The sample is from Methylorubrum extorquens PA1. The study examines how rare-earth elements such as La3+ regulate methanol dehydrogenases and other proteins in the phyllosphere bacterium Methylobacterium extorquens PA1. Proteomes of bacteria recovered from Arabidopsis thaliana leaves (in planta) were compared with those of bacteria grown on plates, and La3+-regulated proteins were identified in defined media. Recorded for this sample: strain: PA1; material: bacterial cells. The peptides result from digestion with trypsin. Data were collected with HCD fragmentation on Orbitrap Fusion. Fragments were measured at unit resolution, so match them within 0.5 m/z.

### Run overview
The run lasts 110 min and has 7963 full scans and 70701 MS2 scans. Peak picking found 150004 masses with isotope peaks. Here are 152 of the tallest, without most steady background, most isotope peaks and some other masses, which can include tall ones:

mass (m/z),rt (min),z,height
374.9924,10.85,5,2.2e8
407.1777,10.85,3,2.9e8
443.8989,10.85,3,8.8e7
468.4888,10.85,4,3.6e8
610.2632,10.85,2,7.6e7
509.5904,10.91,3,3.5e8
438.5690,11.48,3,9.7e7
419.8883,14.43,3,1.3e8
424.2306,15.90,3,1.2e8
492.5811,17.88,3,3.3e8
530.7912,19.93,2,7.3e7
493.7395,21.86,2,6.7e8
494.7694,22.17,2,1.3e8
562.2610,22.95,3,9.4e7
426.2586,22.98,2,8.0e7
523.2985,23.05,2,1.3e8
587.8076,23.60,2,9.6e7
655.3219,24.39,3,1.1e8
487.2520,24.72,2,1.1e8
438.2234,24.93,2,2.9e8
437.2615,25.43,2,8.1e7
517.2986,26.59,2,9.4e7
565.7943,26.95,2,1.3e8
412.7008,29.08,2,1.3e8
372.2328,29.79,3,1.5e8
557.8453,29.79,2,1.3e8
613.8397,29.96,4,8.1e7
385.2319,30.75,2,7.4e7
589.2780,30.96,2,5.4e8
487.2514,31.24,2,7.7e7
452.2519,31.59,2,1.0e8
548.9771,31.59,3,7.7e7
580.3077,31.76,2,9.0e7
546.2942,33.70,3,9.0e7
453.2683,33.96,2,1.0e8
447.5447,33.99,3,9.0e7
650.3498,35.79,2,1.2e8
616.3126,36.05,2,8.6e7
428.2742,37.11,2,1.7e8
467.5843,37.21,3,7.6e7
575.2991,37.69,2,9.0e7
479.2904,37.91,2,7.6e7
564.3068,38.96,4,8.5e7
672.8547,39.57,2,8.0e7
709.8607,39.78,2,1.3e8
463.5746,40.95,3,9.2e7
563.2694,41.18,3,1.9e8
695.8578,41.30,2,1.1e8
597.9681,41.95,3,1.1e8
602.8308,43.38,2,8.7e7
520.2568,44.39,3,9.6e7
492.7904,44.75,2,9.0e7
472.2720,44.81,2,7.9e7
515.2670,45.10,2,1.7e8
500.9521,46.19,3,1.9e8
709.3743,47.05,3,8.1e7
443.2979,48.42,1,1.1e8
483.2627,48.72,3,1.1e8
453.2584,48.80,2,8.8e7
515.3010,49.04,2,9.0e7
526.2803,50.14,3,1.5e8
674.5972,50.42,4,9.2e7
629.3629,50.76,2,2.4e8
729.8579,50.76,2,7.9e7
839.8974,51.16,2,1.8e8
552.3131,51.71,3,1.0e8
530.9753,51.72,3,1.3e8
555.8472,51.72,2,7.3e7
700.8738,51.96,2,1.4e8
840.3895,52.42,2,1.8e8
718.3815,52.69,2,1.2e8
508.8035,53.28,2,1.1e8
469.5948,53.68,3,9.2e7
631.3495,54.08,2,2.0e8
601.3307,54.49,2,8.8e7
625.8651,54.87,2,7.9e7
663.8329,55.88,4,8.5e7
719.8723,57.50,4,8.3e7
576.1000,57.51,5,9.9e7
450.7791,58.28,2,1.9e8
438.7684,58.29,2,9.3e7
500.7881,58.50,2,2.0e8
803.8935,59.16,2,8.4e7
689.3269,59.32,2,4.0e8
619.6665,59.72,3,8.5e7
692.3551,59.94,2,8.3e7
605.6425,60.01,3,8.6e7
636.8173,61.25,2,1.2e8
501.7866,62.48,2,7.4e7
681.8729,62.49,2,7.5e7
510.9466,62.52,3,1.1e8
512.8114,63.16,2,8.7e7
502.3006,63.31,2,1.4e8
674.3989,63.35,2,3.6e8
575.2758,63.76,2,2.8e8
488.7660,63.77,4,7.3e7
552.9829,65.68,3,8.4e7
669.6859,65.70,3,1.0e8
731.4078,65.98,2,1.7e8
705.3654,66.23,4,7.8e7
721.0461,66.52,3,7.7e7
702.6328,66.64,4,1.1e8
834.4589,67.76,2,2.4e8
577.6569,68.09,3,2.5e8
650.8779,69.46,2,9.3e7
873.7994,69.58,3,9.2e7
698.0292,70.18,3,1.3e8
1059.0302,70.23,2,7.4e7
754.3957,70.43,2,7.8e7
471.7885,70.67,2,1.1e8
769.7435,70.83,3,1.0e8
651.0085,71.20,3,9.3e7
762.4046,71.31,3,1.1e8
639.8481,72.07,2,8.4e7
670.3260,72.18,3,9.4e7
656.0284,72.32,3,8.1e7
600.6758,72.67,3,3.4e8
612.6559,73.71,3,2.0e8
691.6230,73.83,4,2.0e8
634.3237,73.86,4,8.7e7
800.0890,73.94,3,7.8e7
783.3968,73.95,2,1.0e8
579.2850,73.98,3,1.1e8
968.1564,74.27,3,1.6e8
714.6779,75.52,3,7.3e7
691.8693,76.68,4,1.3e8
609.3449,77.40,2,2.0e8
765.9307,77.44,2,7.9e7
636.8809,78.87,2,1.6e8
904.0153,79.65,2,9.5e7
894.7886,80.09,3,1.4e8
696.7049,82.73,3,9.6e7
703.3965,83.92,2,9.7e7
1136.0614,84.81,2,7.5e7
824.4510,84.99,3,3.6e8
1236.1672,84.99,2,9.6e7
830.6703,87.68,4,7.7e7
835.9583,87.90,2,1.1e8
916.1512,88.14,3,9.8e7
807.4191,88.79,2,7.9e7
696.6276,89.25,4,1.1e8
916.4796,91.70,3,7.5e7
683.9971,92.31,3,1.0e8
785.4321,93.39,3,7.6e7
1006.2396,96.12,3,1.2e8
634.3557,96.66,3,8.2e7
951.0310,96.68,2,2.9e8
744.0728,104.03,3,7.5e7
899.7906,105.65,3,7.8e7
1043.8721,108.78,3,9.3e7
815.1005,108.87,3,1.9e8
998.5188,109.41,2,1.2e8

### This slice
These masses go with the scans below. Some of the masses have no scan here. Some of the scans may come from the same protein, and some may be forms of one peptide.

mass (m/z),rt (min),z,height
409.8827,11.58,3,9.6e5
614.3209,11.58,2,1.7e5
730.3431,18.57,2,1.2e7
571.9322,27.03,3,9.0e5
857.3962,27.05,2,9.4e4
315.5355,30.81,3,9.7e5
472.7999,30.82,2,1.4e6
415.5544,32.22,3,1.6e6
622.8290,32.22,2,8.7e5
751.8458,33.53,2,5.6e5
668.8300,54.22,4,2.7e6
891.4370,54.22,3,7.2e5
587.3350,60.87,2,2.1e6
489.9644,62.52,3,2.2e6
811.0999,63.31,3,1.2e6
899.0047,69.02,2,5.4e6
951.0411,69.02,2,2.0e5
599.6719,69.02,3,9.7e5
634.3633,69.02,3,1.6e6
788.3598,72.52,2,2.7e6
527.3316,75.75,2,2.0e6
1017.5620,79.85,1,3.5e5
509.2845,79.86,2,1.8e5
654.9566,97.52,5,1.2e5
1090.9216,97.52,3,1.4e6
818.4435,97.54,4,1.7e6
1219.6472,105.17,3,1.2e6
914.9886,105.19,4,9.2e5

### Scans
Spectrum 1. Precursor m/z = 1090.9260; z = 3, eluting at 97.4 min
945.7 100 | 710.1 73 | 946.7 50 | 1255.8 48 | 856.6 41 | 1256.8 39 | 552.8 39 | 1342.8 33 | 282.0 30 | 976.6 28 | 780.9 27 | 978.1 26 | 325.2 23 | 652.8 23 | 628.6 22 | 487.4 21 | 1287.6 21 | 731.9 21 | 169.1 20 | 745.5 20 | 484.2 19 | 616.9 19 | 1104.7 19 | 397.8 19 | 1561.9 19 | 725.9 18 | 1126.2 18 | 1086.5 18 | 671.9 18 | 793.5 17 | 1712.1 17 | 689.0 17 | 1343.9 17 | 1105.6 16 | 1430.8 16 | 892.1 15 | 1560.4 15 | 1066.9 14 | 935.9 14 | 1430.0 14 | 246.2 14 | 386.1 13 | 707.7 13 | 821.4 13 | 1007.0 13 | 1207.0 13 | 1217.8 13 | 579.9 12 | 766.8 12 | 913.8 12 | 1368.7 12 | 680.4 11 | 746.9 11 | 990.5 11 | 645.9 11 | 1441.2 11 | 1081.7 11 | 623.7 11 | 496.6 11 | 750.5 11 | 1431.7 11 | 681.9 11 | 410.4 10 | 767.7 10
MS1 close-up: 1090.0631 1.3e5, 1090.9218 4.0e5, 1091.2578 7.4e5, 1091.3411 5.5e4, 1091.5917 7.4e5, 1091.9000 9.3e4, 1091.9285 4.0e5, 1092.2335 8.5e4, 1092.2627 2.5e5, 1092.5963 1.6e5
Fragment annotation: 487.4 [y4]; 945.7 [y8]; 1255.8 [y12]; 628.6 [y12^2+]; 1342.8 [y13]; 671.9 [y13^2+]; 169.1 [b2]; 484.2 [b5]; 750.5 [b7]; 976.6 [b9]; 1104.7 [b10]; 552.8 [b10^2+]; 616.9 [b12^2+]; 710.1 [b14^2+]; 745.5 [b15^2+]; 780.9 [b16^2+]; 946.7 [y8 13C]; 1105.6 [b10 13C]; 1256.8 [y12 13C]; 1343.9 [y13 13C]
Matches: {"PATTLHELIQAGADAAPALSSPGGVPLTFQALR": "confident, 99%"}

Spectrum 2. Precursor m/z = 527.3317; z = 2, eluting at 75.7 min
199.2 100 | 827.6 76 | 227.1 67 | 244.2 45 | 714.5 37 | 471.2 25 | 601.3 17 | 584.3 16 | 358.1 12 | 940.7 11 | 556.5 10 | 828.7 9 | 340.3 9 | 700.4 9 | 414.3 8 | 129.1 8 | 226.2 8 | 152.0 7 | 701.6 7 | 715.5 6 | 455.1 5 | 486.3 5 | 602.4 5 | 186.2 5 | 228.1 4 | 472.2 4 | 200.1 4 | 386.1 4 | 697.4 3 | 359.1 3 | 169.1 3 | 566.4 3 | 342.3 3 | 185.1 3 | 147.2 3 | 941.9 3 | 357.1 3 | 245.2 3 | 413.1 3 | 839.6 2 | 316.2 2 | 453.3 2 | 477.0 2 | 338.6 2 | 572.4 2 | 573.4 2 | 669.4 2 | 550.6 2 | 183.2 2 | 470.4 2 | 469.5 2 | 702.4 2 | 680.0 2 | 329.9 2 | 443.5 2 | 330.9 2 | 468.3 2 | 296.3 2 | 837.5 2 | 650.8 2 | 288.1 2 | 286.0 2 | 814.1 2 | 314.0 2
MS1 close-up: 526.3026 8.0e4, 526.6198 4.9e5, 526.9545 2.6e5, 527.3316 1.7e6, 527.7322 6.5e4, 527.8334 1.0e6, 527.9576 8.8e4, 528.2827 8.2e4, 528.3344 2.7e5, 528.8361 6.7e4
Fragment annotation: 147.2 [y1]; 244.2 [y2]; 357.1 [y3]; 486.3 [y4]; 601.3 [y5]; 714.5 [y6]; 358.1 [y6^2+]; 827.6 [y7]; 414.3 [y7^2+]; 940.7 [y8]; 471.2 [y8^2+]; 227.1 [b2]; 340.3 [b3]; 453.3 [b4]; 129.1 [y1-18]; 226.2 [y2-18]; 584.3 [y5-17]; 199.2 [a2]; 669.4 [a6]; 602.4 [y5 13C]; 715.5 [y6 13C]; 828.7 [y7 13C]; 941.9 [y8 13C]
Matches: {"ILILDEIPK": "confident, 99%"}

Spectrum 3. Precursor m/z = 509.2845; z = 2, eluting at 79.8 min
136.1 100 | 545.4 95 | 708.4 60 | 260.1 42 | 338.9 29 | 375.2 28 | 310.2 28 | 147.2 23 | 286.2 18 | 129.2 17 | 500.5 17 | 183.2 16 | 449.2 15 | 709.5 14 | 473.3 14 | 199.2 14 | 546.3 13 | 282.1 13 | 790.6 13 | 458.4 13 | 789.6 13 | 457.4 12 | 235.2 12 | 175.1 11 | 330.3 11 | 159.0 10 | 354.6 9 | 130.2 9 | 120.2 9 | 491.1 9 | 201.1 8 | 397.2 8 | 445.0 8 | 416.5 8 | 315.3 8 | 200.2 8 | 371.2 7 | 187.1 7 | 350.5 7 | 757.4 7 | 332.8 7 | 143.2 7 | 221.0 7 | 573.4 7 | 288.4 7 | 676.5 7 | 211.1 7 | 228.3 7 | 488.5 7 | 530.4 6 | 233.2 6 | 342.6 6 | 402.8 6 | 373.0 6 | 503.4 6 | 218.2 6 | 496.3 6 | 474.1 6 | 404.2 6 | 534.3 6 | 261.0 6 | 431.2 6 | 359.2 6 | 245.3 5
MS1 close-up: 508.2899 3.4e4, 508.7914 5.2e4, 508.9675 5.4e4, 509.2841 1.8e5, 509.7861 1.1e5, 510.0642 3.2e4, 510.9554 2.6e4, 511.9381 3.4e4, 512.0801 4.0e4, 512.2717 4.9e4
Fragment annotation: 147.2 [y1]; 260.1 [y2]; 375.2 [y3]; 488.5 [y4]; 545.4 [y5]; 708.4 [y6]; 211.1 [b2]; 310.2 [b3]; 473.3 [b4]; 530.4 [b5]; 129.2 [y1-18]; 183.2 [a2]; 500.5 [precursor-18^2+]; 136.1 [immonium Y]; 546.3 [y5 13C]; 709.5 [y6 13C]
Matches: {"[-17.0265]-QVVYGIDIK": "confident, 99%"}

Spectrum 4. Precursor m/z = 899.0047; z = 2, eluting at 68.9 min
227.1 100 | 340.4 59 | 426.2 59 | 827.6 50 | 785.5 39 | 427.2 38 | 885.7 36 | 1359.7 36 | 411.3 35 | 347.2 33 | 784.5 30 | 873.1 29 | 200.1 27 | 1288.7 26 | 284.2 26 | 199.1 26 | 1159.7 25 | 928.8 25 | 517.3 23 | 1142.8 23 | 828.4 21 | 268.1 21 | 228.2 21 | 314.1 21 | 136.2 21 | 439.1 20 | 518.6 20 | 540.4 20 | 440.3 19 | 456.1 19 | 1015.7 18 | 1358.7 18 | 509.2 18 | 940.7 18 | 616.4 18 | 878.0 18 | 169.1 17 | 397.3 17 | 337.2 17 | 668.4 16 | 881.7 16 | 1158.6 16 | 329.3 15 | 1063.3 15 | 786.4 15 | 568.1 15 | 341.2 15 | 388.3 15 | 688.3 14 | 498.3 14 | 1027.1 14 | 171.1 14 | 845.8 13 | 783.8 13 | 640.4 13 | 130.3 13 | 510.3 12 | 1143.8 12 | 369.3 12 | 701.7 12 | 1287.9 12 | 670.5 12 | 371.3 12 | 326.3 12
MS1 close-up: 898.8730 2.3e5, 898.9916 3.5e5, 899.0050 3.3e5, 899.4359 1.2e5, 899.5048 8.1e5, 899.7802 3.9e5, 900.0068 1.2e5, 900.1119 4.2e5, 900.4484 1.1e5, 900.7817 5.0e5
Fragment annotation: 347.2 [y3]; 517.3 [y5]; 616.4 [y6]; 784.5 [y8]; 885.7 [y9]; 1158.6 [y12]; 1358.7 [y14]; 227.1 [b2]; 340.4 [b3]; 199.1 [a2]; 411.3 [a4]; 668.4 [a7]
Matches: {"LLLVAEGSETPAVAVAEK": "confident, 99%"}

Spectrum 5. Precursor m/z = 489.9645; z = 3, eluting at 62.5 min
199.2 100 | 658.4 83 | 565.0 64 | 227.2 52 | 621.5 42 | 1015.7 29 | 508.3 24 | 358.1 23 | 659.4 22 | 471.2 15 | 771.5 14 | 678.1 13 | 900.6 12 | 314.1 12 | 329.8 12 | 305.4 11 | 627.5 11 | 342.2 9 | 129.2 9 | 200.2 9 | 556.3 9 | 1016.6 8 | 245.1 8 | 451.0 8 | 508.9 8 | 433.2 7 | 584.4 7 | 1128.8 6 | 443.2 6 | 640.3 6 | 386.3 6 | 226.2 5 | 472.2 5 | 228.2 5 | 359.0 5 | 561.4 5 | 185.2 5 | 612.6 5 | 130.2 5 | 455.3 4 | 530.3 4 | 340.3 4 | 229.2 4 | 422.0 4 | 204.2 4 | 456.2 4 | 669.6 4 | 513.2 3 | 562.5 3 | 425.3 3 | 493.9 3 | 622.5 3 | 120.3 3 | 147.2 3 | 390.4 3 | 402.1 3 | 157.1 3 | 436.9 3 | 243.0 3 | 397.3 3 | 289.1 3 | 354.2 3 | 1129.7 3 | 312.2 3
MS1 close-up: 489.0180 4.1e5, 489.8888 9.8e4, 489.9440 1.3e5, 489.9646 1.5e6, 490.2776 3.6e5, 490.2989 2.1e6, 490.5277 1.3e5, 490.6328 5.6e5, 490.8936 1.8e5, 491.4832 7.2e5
Against scan 2, this peptide measures about 414.22 Da heavier. Shared peaks include that scan's b2, b3 and y1. Shifted by that mass: that scan's y2 to 658.4 (y7 here), y3 to 771.5 (y8 here), y4 to 900.6 (y9 here), y5 to 1015.7 (y10 here), y6 to 1128.8 (y11 here).
Fragment annotation: 147.2 [y1]; 204.2 [y2]; 305.4 [y3]; 433.2 [y5]; 561.4 [y6]; 658.4 [y7]; 329.8 [y7^2+]; 771.5 [y8]; 386.3 [y8^2+]; 900.6 [y9]; 451.0 [y9^2+]; 1015.7 [y10]; 508.3 [y10^2+]; 1128.8 [y11]; 565.0 [y11^2+]; 621.5 [y12^2+]; 678.1 [y13^2+]; 227.2 [b2]; 340.3 [b3]; 199.2 [a2]; 312.2 [a3]; 425.3 [a4]; 659.4 [y7 13C]; 1016.6 [y10 13C]; 1129.7 [y11 13C]
Matches: {"ILILDEIPKGATGK": "confident, 99%"}

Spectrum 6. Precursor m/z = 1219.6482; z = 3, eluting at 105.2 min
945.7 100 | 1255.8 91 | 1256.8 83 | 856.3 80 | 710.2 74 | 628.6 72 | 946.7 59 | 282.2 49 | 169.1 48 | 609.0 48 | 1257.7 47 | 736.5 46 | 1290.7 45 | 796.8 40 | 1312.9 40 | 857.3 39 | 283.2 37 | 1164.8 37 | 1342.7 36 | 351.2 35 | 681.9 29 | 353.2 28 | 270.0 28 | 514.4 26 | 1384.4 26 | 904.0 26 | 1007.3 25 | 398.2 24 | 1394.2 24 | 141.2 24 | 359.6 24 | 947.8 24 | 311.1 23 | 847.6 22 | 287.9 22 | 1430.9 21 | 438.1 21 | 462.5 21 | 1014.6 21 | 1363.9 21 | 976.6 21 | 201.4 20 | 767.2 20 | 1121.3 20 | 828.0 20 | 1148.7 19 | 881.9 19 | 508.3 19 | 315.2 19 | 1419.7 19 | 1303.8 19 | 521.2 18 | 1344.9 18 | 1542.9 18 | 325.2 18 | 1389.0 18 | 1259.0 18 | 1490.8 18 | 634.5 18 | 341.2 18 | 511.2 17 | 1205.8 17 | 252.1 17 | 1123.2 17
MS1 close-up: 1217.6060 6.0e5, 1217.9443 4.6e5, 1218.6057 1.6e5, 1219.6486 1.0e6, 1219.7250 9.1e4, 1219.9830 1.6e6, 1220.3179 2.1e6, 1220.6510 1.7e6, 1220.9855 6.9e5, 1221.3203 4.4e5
Relative to scan 1, the neutral mass is about 386.17 Da heavier. The peaks in common include that scan's y8, y12, y12^2+ and y13. Moved by the same mass: scan 1's b10 to 1490.8 (b14 here).
Fragment annotation: 634.5 [y5]; 945.7 [y8]; 1255.8 [y12]; 628.6 [y12^2+]; 1342.7 [y13]; 1542.9 [y15]; 856.3 [y17^2+]; 1394.2 [y28^2+]; 201.4 [b2]; 681.9 [b13^2+]; 1490.8 [b14]; 341.2 [y3-18]; 1344.9 [b13-18]; 946.7 [y8 13C]; 1256.8 [y12 13C]
Matches: {"EASVPATTLHELIQAGADAAPALSSPGGVPLTFQALR": "fairly confident, 90%"}

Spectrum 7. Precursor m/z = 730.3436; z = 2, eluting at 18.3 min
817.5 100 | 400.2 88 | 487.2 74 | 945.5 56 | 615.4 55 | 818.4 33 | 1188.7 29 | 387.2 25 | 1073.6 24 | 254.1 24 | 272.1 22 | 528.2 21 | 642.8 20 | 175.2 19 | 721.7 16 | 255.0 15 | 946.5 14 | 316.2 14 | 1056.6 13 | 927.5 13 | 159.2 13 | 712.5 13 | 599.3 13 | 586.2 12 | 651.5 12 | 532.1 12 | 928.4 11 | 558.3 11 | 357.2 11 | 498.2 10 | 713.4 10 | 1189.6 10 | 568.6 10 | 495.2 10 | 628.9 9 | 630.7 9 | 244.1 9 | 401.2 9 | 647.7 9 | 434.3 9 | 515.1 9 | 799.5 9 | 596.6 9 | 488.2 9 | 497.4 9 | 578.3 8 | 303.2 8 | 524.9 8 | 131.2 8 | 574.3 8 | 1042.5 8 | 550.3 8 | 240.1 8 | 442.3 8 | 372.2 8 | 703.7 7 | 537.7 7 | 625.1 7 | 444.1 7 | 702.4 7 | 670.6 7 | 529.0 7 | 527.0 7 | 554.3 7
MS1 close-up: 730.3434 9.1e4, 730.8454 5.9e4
Fragment annotation: 175.2 [y1]; 303.2 [y2]; 400.2 [y3]; 487.2 [y4]; 558.3 [y5]; 615.4 [y6]; 817.5 [y8]; 945.5 [y9]; 1073.6 [y10]; 537.7 [y10^2+]; 1188.7 [y11]; 651.5 [y12^2+]; 159.2 [b2]; 272.1 [b3]; 387.2 [b4]; 515.1 [b5]; 799.5 [y8-18]; 927.5 [y9-18]; 1056.6 [y10-17]; 254.1 [b3-18]; 497.4 [b5-18]; 498.2 [b5-17]; 625.1 [b6-18]; 1042.5 [b11-18]; 131.2 [a2]; 244.1 [a3]; 702.4 [a7]; 721.7 [precursor-18^2+]; 401.2 [y3 13C]; 488.2 [y4 13C]; 818.4 [y8 13C]; 946.5 [y9 13C]; 1189.6 [y11 13C]
Matches: {"ASLDQQSDGASPQR": "confident, 99%"}

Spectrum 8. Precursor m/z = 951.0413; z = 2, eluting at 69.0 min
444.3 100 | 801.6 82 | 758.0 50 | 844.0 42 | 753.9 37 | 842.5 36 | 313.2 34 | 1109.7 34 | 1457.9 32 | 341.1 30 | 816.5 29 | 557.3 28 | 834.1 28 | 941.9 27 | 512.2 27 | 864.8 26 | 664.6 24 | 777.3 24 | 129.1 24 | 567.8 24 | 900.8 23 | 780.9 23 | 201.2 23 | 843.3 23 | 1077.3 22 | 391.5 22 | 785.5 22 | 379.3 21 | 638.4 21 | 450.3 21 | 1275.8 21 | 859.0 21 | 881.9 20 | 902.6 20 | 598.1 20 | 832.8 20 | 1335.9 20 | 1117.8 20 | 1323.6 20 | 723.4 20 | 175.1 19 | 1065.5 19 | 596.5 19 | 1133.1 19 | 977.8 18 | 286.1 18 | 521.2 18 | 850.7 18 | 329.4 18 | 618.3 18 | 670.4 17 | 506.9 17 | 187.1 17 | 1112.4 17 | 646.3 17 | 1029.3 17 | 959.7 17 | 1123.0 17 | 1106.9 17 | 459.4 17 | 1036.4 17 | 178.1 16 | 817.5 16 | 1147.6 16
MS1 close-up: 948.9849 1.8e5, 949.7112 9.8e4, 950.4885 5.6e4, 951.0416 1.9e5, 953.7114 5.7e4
Fragment annotation: 444.3 [y4]; 557.3 [y5]; 1147.6 [y10]; 1275.8 [y11]; 780.9 [y14^2+]; 859.0 [y16^2+]; 341.1 [b4]; 1457.9 [b14]; 129.1 [y1-18]; 313.2 [a4]; 638.4 [y11^2+ or y6-18]; 941.9 [precursor-18^2+]
Matches: {"ALGVGEVKFTDQVLPTVK": "fairly confident, 90%"}

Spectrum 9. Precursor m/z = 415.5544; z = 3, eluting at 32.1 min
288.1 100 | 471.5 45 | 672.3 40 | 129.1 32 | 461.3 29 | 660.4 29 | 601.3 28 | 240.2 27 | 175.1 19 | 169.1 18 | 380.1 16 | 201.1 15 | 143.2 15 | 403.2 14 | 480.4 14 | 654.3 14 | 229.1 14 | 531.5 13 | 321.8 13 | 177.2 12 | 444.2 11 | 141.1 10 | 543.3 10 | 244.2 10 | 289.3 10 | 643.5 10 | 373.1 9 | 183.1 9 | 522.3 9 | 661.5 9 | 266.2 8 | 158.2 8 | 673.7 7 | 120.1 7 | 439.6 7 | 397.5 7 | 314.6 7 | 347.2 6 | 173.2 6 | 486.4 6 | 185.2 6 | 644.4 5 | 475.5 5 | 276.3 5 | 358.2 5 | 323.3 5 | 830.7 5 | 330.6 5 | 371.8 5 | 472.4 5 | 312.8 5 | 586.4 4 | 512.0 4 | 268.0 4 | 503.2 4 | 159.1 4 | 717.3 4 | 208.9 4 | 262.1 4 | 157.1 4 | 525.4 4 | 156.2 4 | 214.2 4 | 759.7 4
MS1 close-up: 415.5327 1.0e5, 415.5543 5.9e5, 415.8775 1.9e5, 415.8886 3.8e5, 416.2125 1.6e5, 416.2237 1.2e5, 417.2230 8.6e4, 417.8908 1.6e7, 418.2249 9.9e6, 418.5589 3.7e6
Fragment annotation: 175.1 [y1]; 288.1 [y2]; 403.2 [y3]; 531.5 [y4]; 266.2 [y4^2+]; 660.4 [y5]; 330.6 [y5^2+]; 380.1 [y6^2+]; 480.4 [y8^2+]; 157.1 [y1-18]; 321.8 [y5-18^2+]; 471.5 [y8-18^2+]; 169.1 [b2-18]; 661.5 [y5 13C]
Matches: {"EGVEAVEKDIR": "confident, 99%"}

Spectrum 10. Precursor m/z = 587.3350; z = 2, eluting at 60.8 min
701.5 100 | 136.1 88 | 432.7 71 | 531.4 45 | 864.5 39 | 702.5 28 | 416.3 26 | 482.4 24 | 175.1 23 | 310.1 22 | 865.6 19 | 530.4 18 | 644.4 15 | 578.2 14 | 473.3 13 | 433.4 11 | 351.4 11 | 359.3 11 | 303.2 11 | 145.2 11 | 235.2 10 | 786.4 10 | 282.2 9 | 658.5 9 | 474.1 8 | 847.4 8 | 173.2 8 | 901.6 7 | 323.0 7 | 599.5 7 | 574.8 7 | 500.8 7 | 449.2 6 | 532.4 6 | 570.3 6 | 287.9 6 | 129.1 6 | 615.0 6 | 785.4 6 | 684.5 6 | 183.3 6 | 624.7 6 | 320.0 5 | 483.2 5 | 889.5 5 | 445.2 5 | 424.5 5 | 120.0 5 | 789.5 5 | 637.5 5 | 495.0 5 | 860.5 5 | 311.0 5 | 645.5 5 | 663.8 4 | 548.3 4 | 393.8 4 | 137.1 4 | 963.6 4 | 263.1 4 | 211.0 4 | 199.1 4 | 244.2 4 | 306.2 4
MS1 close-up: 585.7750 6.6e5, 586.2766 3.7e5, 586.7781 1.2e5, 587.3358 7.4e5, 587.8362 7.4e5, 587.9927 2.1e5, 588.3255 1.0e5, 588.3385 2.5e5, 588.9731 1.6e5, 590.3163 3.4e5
Compared with scan 3, this peptide measures about 156.10 Da heavier. Shared peaks include scan 3's b2, b3, b4 and b5. Moved by the same mass: scan 3's y1 to 303.2 (y2 here), y2 to 416.3 (y3 here), y3 to 531.4 (y4 here), y4 to 644.4 (y5 here), y5 to 701.5 (y6 here).
Fragment annotation: 175.1 [y1]; 303.2 [y2]; 416.3 [y3]; 531.4 [y4]; 644.4 [y5]; 701.5 [y6]; 351.4 [y6^2+]; 864.5 [y7]; 432.7 [y7^2+]; 963.6 [y8]; 482.4 [y8^2+]; 211.0 [b2]; 310.1 [b3]; 473.3 [b4]; 530.4 [b5]; 684.5 [y6-17]; 183.3 [a2]; 282.2 [a3]; 578.2 [precursor-18^2+]; 136.1 [immonium Y]; 532.4 [y4 13C]; 645.5 [y5 13C]; 702.5 [y6 13C]; 865.6 [y7 13C]
Matches: {"[-17.0265]-QVVYGIDIKR": "confident, 99%"}

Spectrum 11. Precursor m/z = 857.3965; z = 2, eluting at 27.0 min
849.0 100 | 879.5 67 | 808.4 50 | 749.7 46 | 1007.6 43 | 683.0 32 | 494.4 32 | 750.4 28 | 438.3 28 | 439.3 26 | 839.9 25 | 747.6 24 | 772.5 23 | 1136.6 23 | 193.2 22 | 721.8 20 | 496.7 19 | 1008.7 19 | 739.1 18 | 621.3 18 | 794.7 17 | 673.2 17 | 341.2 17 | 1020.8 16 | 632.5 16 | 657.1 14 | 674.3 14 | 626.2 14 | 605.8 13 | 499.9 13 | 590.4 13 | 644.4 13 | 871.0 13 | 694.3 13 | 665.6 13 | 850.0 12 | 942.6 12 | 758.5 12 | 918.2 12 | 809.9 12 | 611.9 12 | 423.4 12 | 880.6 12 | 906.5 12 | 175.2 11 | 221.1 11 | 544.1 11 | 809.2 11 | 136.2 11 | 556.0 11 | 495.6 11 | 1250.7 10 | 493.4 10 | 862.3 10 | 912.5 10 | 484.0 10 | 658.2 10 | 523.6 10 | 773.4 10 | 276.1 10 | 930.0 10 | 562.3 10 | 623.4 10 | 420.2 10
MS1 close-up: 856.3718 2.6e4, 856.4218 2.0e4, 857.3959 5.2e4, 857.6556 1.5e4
Fragment annotation: 175.2 [y1]; 276.1 [y2]; 423.4 [y3]; 494.4 [y4]; 623.4 [y5]; 694.3 [y6]; 808.4 [y7]; 879.5 [y8]; 1007.6 [y9]; 1136.6 [y10]; 1250.7 [y11]; 683.0 [y12^2+]; 747.6 [y13^2+]; 221.1 [b2]; 906.5 [b8]; 193.2 [a2]; 136.2 [immonium Y]; 809.2 [y7 13C]; 880.6 [y8 13C]; 1008.7 [y9 13C]
Matches: {"GYENNEKANAEAFTR": "confident, 99%"}

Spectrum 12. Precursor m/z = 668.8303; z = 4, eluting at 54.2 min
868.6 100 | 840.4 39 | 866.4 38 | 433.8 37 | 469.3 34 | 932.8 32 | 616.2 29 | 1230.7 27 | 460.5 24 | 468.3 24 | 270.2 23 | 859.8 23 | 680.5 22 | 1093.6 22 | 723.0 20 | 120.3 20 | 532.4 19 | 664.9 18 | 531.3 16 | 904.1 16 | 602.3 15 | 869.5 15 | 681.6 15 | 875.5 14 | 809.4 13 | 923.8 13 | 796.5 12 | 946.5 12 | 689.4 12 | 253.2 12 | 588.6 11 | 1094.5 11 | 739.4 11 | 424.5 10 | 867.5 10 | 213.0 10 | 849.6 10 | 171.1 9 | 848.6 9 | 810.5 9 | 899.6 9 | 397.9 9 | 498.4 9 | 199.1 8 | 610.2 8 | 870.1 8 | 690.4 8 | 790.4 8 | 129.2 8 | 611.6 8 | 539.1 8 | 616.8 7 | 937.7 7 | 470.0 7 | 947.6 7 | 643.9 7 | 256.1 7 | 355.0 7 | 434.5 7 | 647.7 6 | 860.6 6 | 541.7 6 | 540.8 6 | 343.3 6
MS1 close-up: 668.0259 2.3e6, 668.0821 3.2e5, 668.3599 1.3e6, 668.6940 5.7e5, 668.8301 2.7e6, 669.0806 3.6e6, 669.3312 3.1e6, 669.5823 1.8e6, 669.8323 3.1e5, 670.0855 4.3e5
Fragment annotation: 531.3 [y5]; 602.3 [y6]; 689.4 [y7]; 875.5 [y9]; 946.5 [y10]; 1093.6 [y11]; 1230.7 [y12]; 723.0 [y14^2+]; 796.5 [y15^2+]; 840.4 [y16^2+]; 868.6 [y17^2+]; 904.1 [y18^2+]; 932.8 [y19^2+]; 270.2 [b2]; 468.3 [b4]; 680.5 [b6]; 809.4 [b7]; 866.4 [b8]; 433.8 [b8^2+]; 937.7 [b9]; 469.3 [b9^2+]; 790.4 [b15^2+]; 899.6 [b17^2+]; 129.2 [y1-18]; 253.2 [b2-17]; 120.3 [immonium F]; 867.5 [b8 13C]; 947.6 [y10 13C]; 1094.5 [y11 13C]
Matches: {"LRPTPDEGAGSFTLHFAGESAGPTEK": "confident, 99%"}

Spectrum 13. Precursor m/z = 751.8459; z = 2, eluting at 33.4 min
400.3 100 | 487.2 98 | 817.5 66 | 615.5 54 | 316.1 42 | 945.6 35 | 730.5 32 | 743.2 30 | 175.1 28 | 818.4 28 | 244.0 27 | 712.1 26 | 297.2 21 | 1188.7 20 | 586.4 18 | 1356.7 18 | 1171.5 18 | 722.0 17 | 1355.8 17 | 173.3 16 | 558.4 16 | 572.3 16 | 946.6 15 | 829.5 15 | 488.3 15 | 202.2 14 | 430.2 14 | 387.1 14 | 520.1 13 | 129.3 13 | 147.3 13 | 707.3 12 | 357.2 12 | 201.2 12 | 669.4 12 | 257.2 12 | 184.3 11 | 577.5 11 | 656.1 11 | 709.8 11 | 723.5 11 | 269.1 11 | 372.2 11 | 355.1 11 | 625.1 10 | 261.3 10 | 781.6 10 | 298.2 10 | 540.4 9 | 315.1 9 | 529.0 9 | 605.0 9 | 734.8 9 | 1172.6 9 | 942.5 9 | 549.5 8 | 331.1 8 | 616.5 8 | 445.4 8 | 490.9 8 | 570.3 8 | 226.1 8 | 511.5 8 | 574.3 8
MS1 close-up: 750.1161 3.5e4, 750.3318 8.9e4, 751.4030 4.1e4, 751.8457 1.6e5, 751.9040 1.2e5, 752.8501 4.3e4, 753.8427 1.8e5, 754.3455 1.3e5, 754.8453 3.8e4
Compared with scan 7, this peptide measures about 43.00 Da heavier. The peaks in common include scan 7's y1, y3, y4, y6, y8, y9 and y11. Moved by the same mass: that scan's b2 to 202.2, b4 to 430.2.
Fragment annotation: 175.1 [y1]; 400.3 [y3]; 487.2 [y4]; 615.5 [y6]; 730.5 [y7]; 817.5 [y8]; 945.6 [y9]; 1188.7 [y11]; 202.2 [b2]; 430.2 [b4]; 297.2 [b3-18]; 669.4 [b6-17]; 540.4 [b5-18 or y5-18]; 558.4 [b5 or y5]; 743.2 [precursor-18^2+]; 488.3 [y4 13C]; 616.5 [y6 13C]; 818.4 [y8 13C]; 946.6 [y9 13C]
Matches: {"[+43.0058]-ASLDQQSDGASPQR": "fairly confident, 85%"}

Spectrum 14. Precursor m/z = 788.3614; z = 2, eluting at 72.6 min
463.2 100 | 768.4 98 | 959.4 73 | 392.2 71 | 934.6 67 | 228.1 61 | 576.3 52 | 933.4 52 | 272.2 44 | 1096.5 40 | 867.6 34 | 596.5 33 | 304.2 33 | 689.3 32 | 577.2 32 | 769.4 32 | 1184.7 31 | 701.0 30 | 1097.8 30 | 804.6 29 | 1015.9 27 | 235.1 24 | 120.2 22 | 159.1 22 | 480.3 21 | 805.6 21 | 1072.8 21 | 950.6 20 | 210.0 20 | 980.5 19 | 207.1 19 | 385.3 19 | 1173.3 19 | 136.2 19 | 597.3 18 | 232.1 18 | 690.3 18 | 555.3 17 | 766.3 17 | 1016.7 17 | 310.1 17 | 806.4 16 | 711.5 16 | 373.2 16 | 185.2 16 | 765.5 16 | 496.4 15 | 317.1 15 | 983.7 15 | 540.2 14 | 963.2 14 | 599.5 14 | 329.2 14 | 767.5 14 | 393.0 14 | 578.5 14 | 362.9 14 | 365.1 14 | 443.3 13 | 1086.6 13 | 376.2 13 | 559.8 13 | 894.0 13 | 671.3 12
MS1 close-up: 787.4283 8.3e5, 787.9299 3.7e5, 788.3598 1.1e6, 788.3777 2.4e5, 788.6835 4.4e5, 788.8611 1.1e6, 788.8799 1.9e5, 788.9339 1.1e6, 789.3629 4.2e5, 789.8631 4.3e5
Fragment annotation: 232.1 [y2]; 392.2 [y3]; 463.2 [y4]; 576.3 [y5]; 689.3 [y6]; 933.4 [y8]; 1096.5 [y9]; 159.1 [b2]; 480.3 [b5]; 1184.7 [b11]; 671.3 [y6-18]; 228.1 [b3-18]; 365.1 [a4]; 120.2 [immonium F]; 136.2 [immonium Y]; 393.0 [y3 13C]; 690.3 [y6 13C]
Matches: {"ASSFSYEDLLAC[+57.0215]GR": "confident, 99%"}

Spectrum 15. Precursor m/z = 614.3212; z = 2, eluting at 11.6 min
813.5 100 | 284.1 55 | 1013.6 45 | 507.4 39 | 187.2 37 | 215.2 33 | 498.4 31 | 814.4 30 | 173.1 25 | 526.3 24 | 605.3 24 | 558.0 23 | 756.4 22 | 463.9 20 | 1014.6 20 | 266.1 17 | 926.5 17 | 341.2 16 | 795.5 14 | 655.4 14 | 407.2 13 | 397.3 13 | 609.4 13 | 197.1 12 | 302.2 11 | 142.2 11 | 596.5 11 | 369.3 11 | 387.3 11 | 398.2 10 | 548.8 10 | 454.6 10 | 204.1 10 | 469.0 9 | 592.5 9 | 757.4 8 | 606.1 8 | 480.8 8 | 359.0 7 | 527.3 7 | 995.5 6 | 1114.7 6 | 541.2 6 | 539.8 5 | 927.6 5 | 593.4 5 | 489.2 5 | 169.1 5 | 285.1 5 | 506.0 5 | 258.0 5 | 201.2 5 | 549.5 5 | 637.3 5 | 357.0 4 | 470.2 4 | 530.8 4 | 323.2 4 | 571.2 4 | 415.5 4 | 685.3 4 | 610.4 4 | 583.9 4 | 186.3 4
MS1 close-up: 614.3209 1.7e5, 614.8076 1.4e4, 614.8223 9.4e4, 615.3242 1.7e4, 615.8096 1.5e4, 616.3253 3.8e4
Fragment annotation: 204.1 [y2]; 341.2 [y3]; 526.3 [y6]; 655.4 [y7]; 756.4 [y8]; 813.5 [y9]; 407.2 [y9^2+]; 926.5 [y10]; 463.9 [y10^2+]; 1013.6 [y11]; 507.4 [y11^2+]; 1114.7 [y12]; 558.0 [y12^2+]; 215.2 [b2]; 302.2 [b3]; 186.3 [y2-18]; 323.2 [y3-18]; 637.3 [y7-18]; 995.5 [y11-18]; 498.4 [y11-18^2+]; 197.1 [b2-18]; 284.1 [b3-18]; 397.3 [b4-18]; 187.2 [a2]; 387.3 [a4]; 605.3 [precursor-18^2+]; 527.3 [y6 13C]; 757.4 [y8 13C]; 814.4 [y9 13C]; 927.6 [y10 13C]; 1014.6 [y11 13C]
Matches: {"ITSIGTEGGAHGK": "confident, 99%"}

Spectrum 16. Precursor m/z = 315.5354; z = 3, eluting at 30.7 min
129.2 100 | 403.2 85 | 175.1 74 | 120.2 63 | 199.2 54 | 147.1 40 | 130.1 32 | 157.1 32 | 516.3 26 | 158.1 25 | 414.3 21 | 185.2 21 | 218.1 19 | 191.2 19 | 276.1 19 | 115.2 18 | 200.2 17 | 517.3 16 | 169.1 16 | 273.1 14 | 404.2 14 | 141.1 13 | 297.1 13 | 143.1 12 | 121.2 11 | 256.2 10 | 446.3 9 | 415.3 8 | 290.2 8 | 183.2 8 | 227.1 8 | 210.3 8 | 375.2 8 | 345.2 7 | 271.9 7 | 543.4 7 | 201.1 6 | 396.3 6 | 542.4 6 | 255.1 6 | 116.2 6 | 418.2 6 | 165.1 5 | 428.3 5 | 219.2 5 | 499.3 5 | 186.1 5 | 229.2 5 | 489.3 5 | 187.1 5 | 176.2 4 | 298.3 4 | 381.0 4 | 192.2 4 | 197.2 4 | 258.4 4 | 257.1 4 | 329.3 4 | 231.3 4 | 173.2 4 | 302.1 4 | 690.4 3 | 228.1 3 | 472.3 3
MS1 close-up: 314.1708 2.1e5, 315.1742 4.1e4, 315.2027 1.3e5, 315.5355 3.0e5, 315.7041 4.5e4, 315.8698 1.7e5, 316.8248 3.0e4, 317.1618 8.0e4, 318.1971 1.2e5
Fragment annotation: 147.1 [y1]; 218.1 [y2]; 414.3 [y4]; 542.4 [y5]; 271.9 [y5^2+]; 345.2 [y6^2+]; 185.2 [b2]; 256.2 [b3]; 403.2 [b4]; 129.2 [y1-18]; 297.1 [y3-18]; 157.1 [a2]; 120.2 [immonium F]; 404.2 [b4 13C]
Matches: {"LAAFKVPAK": "confident, 99%"}

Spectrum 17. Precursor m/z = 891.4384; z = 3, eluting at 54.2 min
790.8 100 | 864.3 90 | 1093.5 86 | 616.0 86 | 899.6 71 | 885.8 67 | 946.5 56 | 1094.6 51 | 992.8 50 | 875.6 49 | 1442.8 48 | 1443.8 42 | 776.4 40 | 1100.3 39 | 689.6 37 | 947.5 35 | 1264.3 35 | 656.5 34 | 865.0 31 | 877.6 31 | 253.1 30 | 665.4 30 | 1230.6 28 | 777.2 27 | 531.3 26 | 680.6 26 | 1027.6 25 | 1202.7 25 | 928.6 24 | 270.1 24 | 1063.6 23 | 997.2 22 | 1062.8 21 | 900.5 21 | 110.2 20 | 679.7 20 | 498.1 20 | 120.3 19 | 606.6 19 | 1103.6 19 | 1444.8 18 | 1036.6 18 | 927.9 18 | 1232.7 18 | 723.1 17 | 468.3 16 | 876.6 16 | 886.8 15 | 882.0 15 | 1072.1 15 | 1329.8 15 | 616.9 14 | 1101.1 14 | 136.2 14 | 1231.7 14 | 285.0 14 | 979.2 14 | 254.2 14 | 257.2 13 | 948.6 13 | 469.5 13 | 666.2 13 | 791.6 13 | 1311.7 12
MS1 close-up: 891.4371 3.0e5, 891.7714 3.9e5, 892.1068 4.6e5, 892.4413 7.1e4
Same neutral mass as scan 12, in a different charge state and at about the same time. The peaks in common include scan 12's b17^2+, y5, y7, y9, y10, y11, y12 and y14^2+.
Fragment annotation: 531.3 [y5]; 689.6 [y7]; 875.6 [y9]; 946.5 [y10]; 1093.5 [y11]; 1230.6 [y12]; 723.1 [y14^2+]; 997.2 [y20^2+]; 270.1 [b2]; 468.3 [b4]; 498.1 [b10^2+]; 1329.8 [b13]; 665.4 [b13^2+]; 1442.8 [b14]; 790.8 [b15^2+]; 864.3 [b16^2+]; 899.6 [b17^2+]; 927.9 [b18^2+]; 992.8 [b19^2+]; 1100.3 [b22^2+]; 1063.6 [b11-18]; 656.5 [b13-18^2+]; 885.8 [precursor-18^3+]; 110.2 [immonium H]; 876.6 [y9 13C]; 947.5 [y10 13C]; 1094.6 [y11 13C]; 1231.7 [y12 13C]; 1443.8 [b14 13C]
Matches: {"LRPTPDEGAGSFTLHFAGESAGPTEK": "confident, 99%"}

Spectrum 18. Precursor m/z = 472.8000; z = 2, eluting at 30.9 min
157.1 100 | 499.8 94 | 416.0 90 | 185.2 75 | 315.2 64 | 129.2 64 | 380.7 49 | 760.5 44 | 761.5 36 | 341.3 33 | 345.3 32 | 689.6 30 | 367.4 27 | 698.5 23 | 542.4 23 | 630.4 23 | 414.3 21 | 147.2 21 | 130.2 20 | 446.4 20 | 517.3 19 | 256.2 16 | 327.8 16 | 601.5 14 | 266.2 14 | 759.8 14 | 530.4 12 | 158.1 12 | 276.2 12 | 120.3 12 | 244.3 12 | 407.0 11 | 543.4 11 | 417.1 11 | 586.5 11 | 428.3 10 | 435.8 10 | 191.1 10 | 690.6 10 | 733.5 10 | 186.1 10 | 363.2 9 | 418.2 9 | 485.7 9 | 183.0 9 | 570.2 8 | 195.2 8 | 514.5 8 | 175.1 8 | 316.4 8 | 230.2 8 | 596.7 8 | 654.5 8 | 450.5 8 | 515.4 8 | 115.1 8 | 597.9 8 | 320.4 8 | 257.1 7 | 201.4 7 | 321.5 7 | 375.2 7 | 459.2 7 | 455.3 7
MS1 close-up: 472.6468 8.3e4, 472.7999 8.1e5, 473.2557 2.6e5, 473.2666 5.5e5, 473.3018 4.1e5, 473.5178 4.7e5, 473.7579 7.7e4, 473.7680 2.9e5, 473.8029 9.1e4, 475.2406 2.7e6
Same neutral mass as scan 16, in a different charge state and at about the same time. Recurring here: scan 16's b2, b3, y1, y4, y5 and y6^2+.
Fragment annotation: 147.2 [y1]; 315.2 [y3]; 414.3 [y4]; 542.4 [y5]; 689.6 [y6]; 345.3 [y6^2+]; 760.5 [y7]; 380.7 [y7^2+]; 185.2 [b2]; 256.2 [b3]; 630.4 [b6]; 129.2 [y1-18]; 157.1 [a2]; 375.2 [a4]; 543.4 [y5 13C]; 690.6 [y6 13C]
Matches: {"LAAFKVPAK": "confident, 99%"}

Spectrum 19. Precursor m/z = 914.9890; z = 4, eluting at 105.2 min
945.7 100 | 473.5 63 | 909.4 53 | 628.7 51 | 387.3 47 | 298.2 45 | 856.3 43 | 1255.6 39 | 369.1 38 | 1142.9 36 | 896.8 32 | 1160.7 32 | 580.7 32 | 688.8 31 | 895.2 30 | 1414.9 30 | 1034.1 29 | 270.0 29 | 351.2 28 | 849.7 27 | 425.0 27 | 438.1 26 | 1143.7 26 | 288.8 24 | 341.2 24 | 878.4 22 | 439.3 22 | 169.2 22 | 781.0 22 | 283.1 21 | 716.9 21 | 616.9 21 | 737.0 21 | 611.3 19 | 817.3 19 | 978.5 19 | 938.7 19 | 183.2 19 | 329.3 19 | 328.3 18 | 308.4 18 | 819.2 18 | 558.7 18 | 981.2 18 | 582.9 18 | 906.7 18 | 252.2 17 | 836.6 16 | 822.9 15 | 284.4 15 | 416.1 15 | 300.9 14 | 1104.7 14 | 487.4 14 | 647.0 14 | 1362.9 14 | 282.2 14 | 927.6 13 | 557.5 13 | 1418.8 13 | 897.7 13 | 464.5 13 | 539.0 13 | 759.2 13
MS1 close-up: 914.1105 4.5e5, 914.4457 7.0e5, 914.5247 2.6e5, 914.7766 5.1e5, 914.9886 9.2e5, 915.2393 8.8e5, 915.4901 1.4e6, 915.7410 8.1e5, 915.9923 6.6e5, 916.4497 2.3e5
The same neutral mass as scan 6, in a different charge state and at about the same time. Recurring here: that scan's y8, y12, y12^2+ and y17^2+.
Fragment annotation: 487.4 [y4]; 425.0 [y7^2+]; 945.7 [y8]; 473.5 [y8^2+]; 1255.6 [y12]; 628.7 [y12^2+]; 856.3 [y17^2+]; 387.3 [b4]; 1362.9 [b13]; 938.7 [b19^2+]; 183.2 [b2-18]
Matches: {"EASVPATTLHELIQAGADAAPALSSPGGVPLTFQALR": "fairly confident, 90%"}

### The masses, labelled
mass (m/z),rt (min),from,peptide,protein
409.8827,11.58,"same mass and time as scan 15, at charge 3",ITSIGTEGGAHGK,fabA
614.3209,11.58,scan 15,ITSIGTEGGAHGK,fabA
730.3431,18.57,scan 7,ASLDQQSDGASPQR,fabA
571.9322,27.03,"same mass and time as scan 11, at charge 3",GYENNEKANAEAFTR,AMP-binding protein (A0AAX3WL43)
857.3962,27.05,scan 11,GYENNEKANAEAFTR,AMP-binding protein (A0AAX3WL43)
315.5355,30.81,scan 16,LAAFKVPAK,AMP-binding protein (A0AAX3WL43)
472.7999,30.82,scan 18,LAAFKVPAK,AMP-binding protein (A0AAX3WL43)
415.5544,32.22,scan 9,EGVEAVEKDIR,AMP-binding protein (A0AAX3WL43)
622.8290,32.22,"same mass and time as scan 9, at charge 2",EGVEAVEKDIR,AMP-binding protein (A0AAX3WL43)
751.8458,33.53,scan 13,[+43.0058]-ASLDQQSDGASPQR,fabA
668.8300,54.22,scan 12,LRPTPDEGAGSFTLHFAGESAGPTEK,AMP-binding protein (A0AAX3WL43)
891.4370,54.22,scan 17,LRPTPDEGAGSFTLHFAGESAGPTEK,AMP-binding protein (A0AAX3WL43)
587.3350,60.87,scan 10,[-17.0265]-QVVYGIDIKR,fabA
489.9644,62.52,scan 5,ILILDEIPKGATGK,AMP-binding protein (A0AAX3WL43)
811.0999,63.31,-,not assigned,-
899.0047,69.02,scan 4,LLLVAEGSETPAVAVAEK,AMP-binding protein (A0AAX3WL43)
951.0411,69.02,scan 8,ALGVGEVKFTDQVLPTVK,fabA
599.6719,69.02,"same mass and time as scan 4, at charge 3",LLLVAEGSETPAVAVAEK,AMP-binding protein (A0AAX3WL43)
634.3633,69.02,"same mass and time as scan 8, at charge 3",ALGVGEVKFTDQVLPTVK,fabA
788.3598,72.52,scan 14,ASSFSYEDLLAC[+57.0215]GR,fabA
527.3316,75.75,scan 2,ILILDEIPK,AMP-binding protein (A0AAX3WL43)
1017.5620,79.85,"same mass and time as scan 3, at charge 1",[-17.0265]-QVVYGIDIK,fabA
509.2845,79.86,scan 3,[-17.0265]-QVVYGIDIK,fabA
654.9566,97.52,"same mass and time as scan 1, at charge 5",PATTLHELIQAGADAAPALSSPGGVPLTFQALR,AMP-binding protein (A0AAX3WL43)
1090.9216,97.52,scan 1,PATTLHELIQAGADAAPALSSPGGVPLTFQALR,AMP-binding protein (A0AAX3WL43)
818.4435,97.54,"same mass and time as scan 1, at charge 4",PATTLHELIQAGADAAPALSSPGGVPLTFQALR,AMP-binding protein (A0AAX3WL43)
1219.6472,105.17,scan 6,EASVPATTLHELIQAGADAAPALSSPGGVPLTFQALR,AMP-binding protein (A0AAX3WL43)
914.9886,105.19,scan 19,EASVPATTLHELIQAGADAAPALSSPGGVPLTFQALR,AMP-binding protein (A0AAX3WL43)

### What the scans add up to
- Scans 1, 2, 4, 5, 6, 9, 11, 12, 16, 17, 18 and 19: 9 peptides of AMP-binding protein (KEC54_12170, A0AAX3WL43, Methylorubrum extorquens). These scans cover residues 16-52, 119-136, 144-169, 385-399, 474-484 and 491-513 of its 526 residues.
- Scans 3, 7, 8, 10, 13, 14 and 15: 6 peptides of 3-hydroxydecanoyl-[acyl-carrier-protein] dehydratase (fabA, A0A1S1P7Z1, Methylorubrum extorquens). These scans cover residues 2-29, 51-63 and 117-144 of its 179 residues.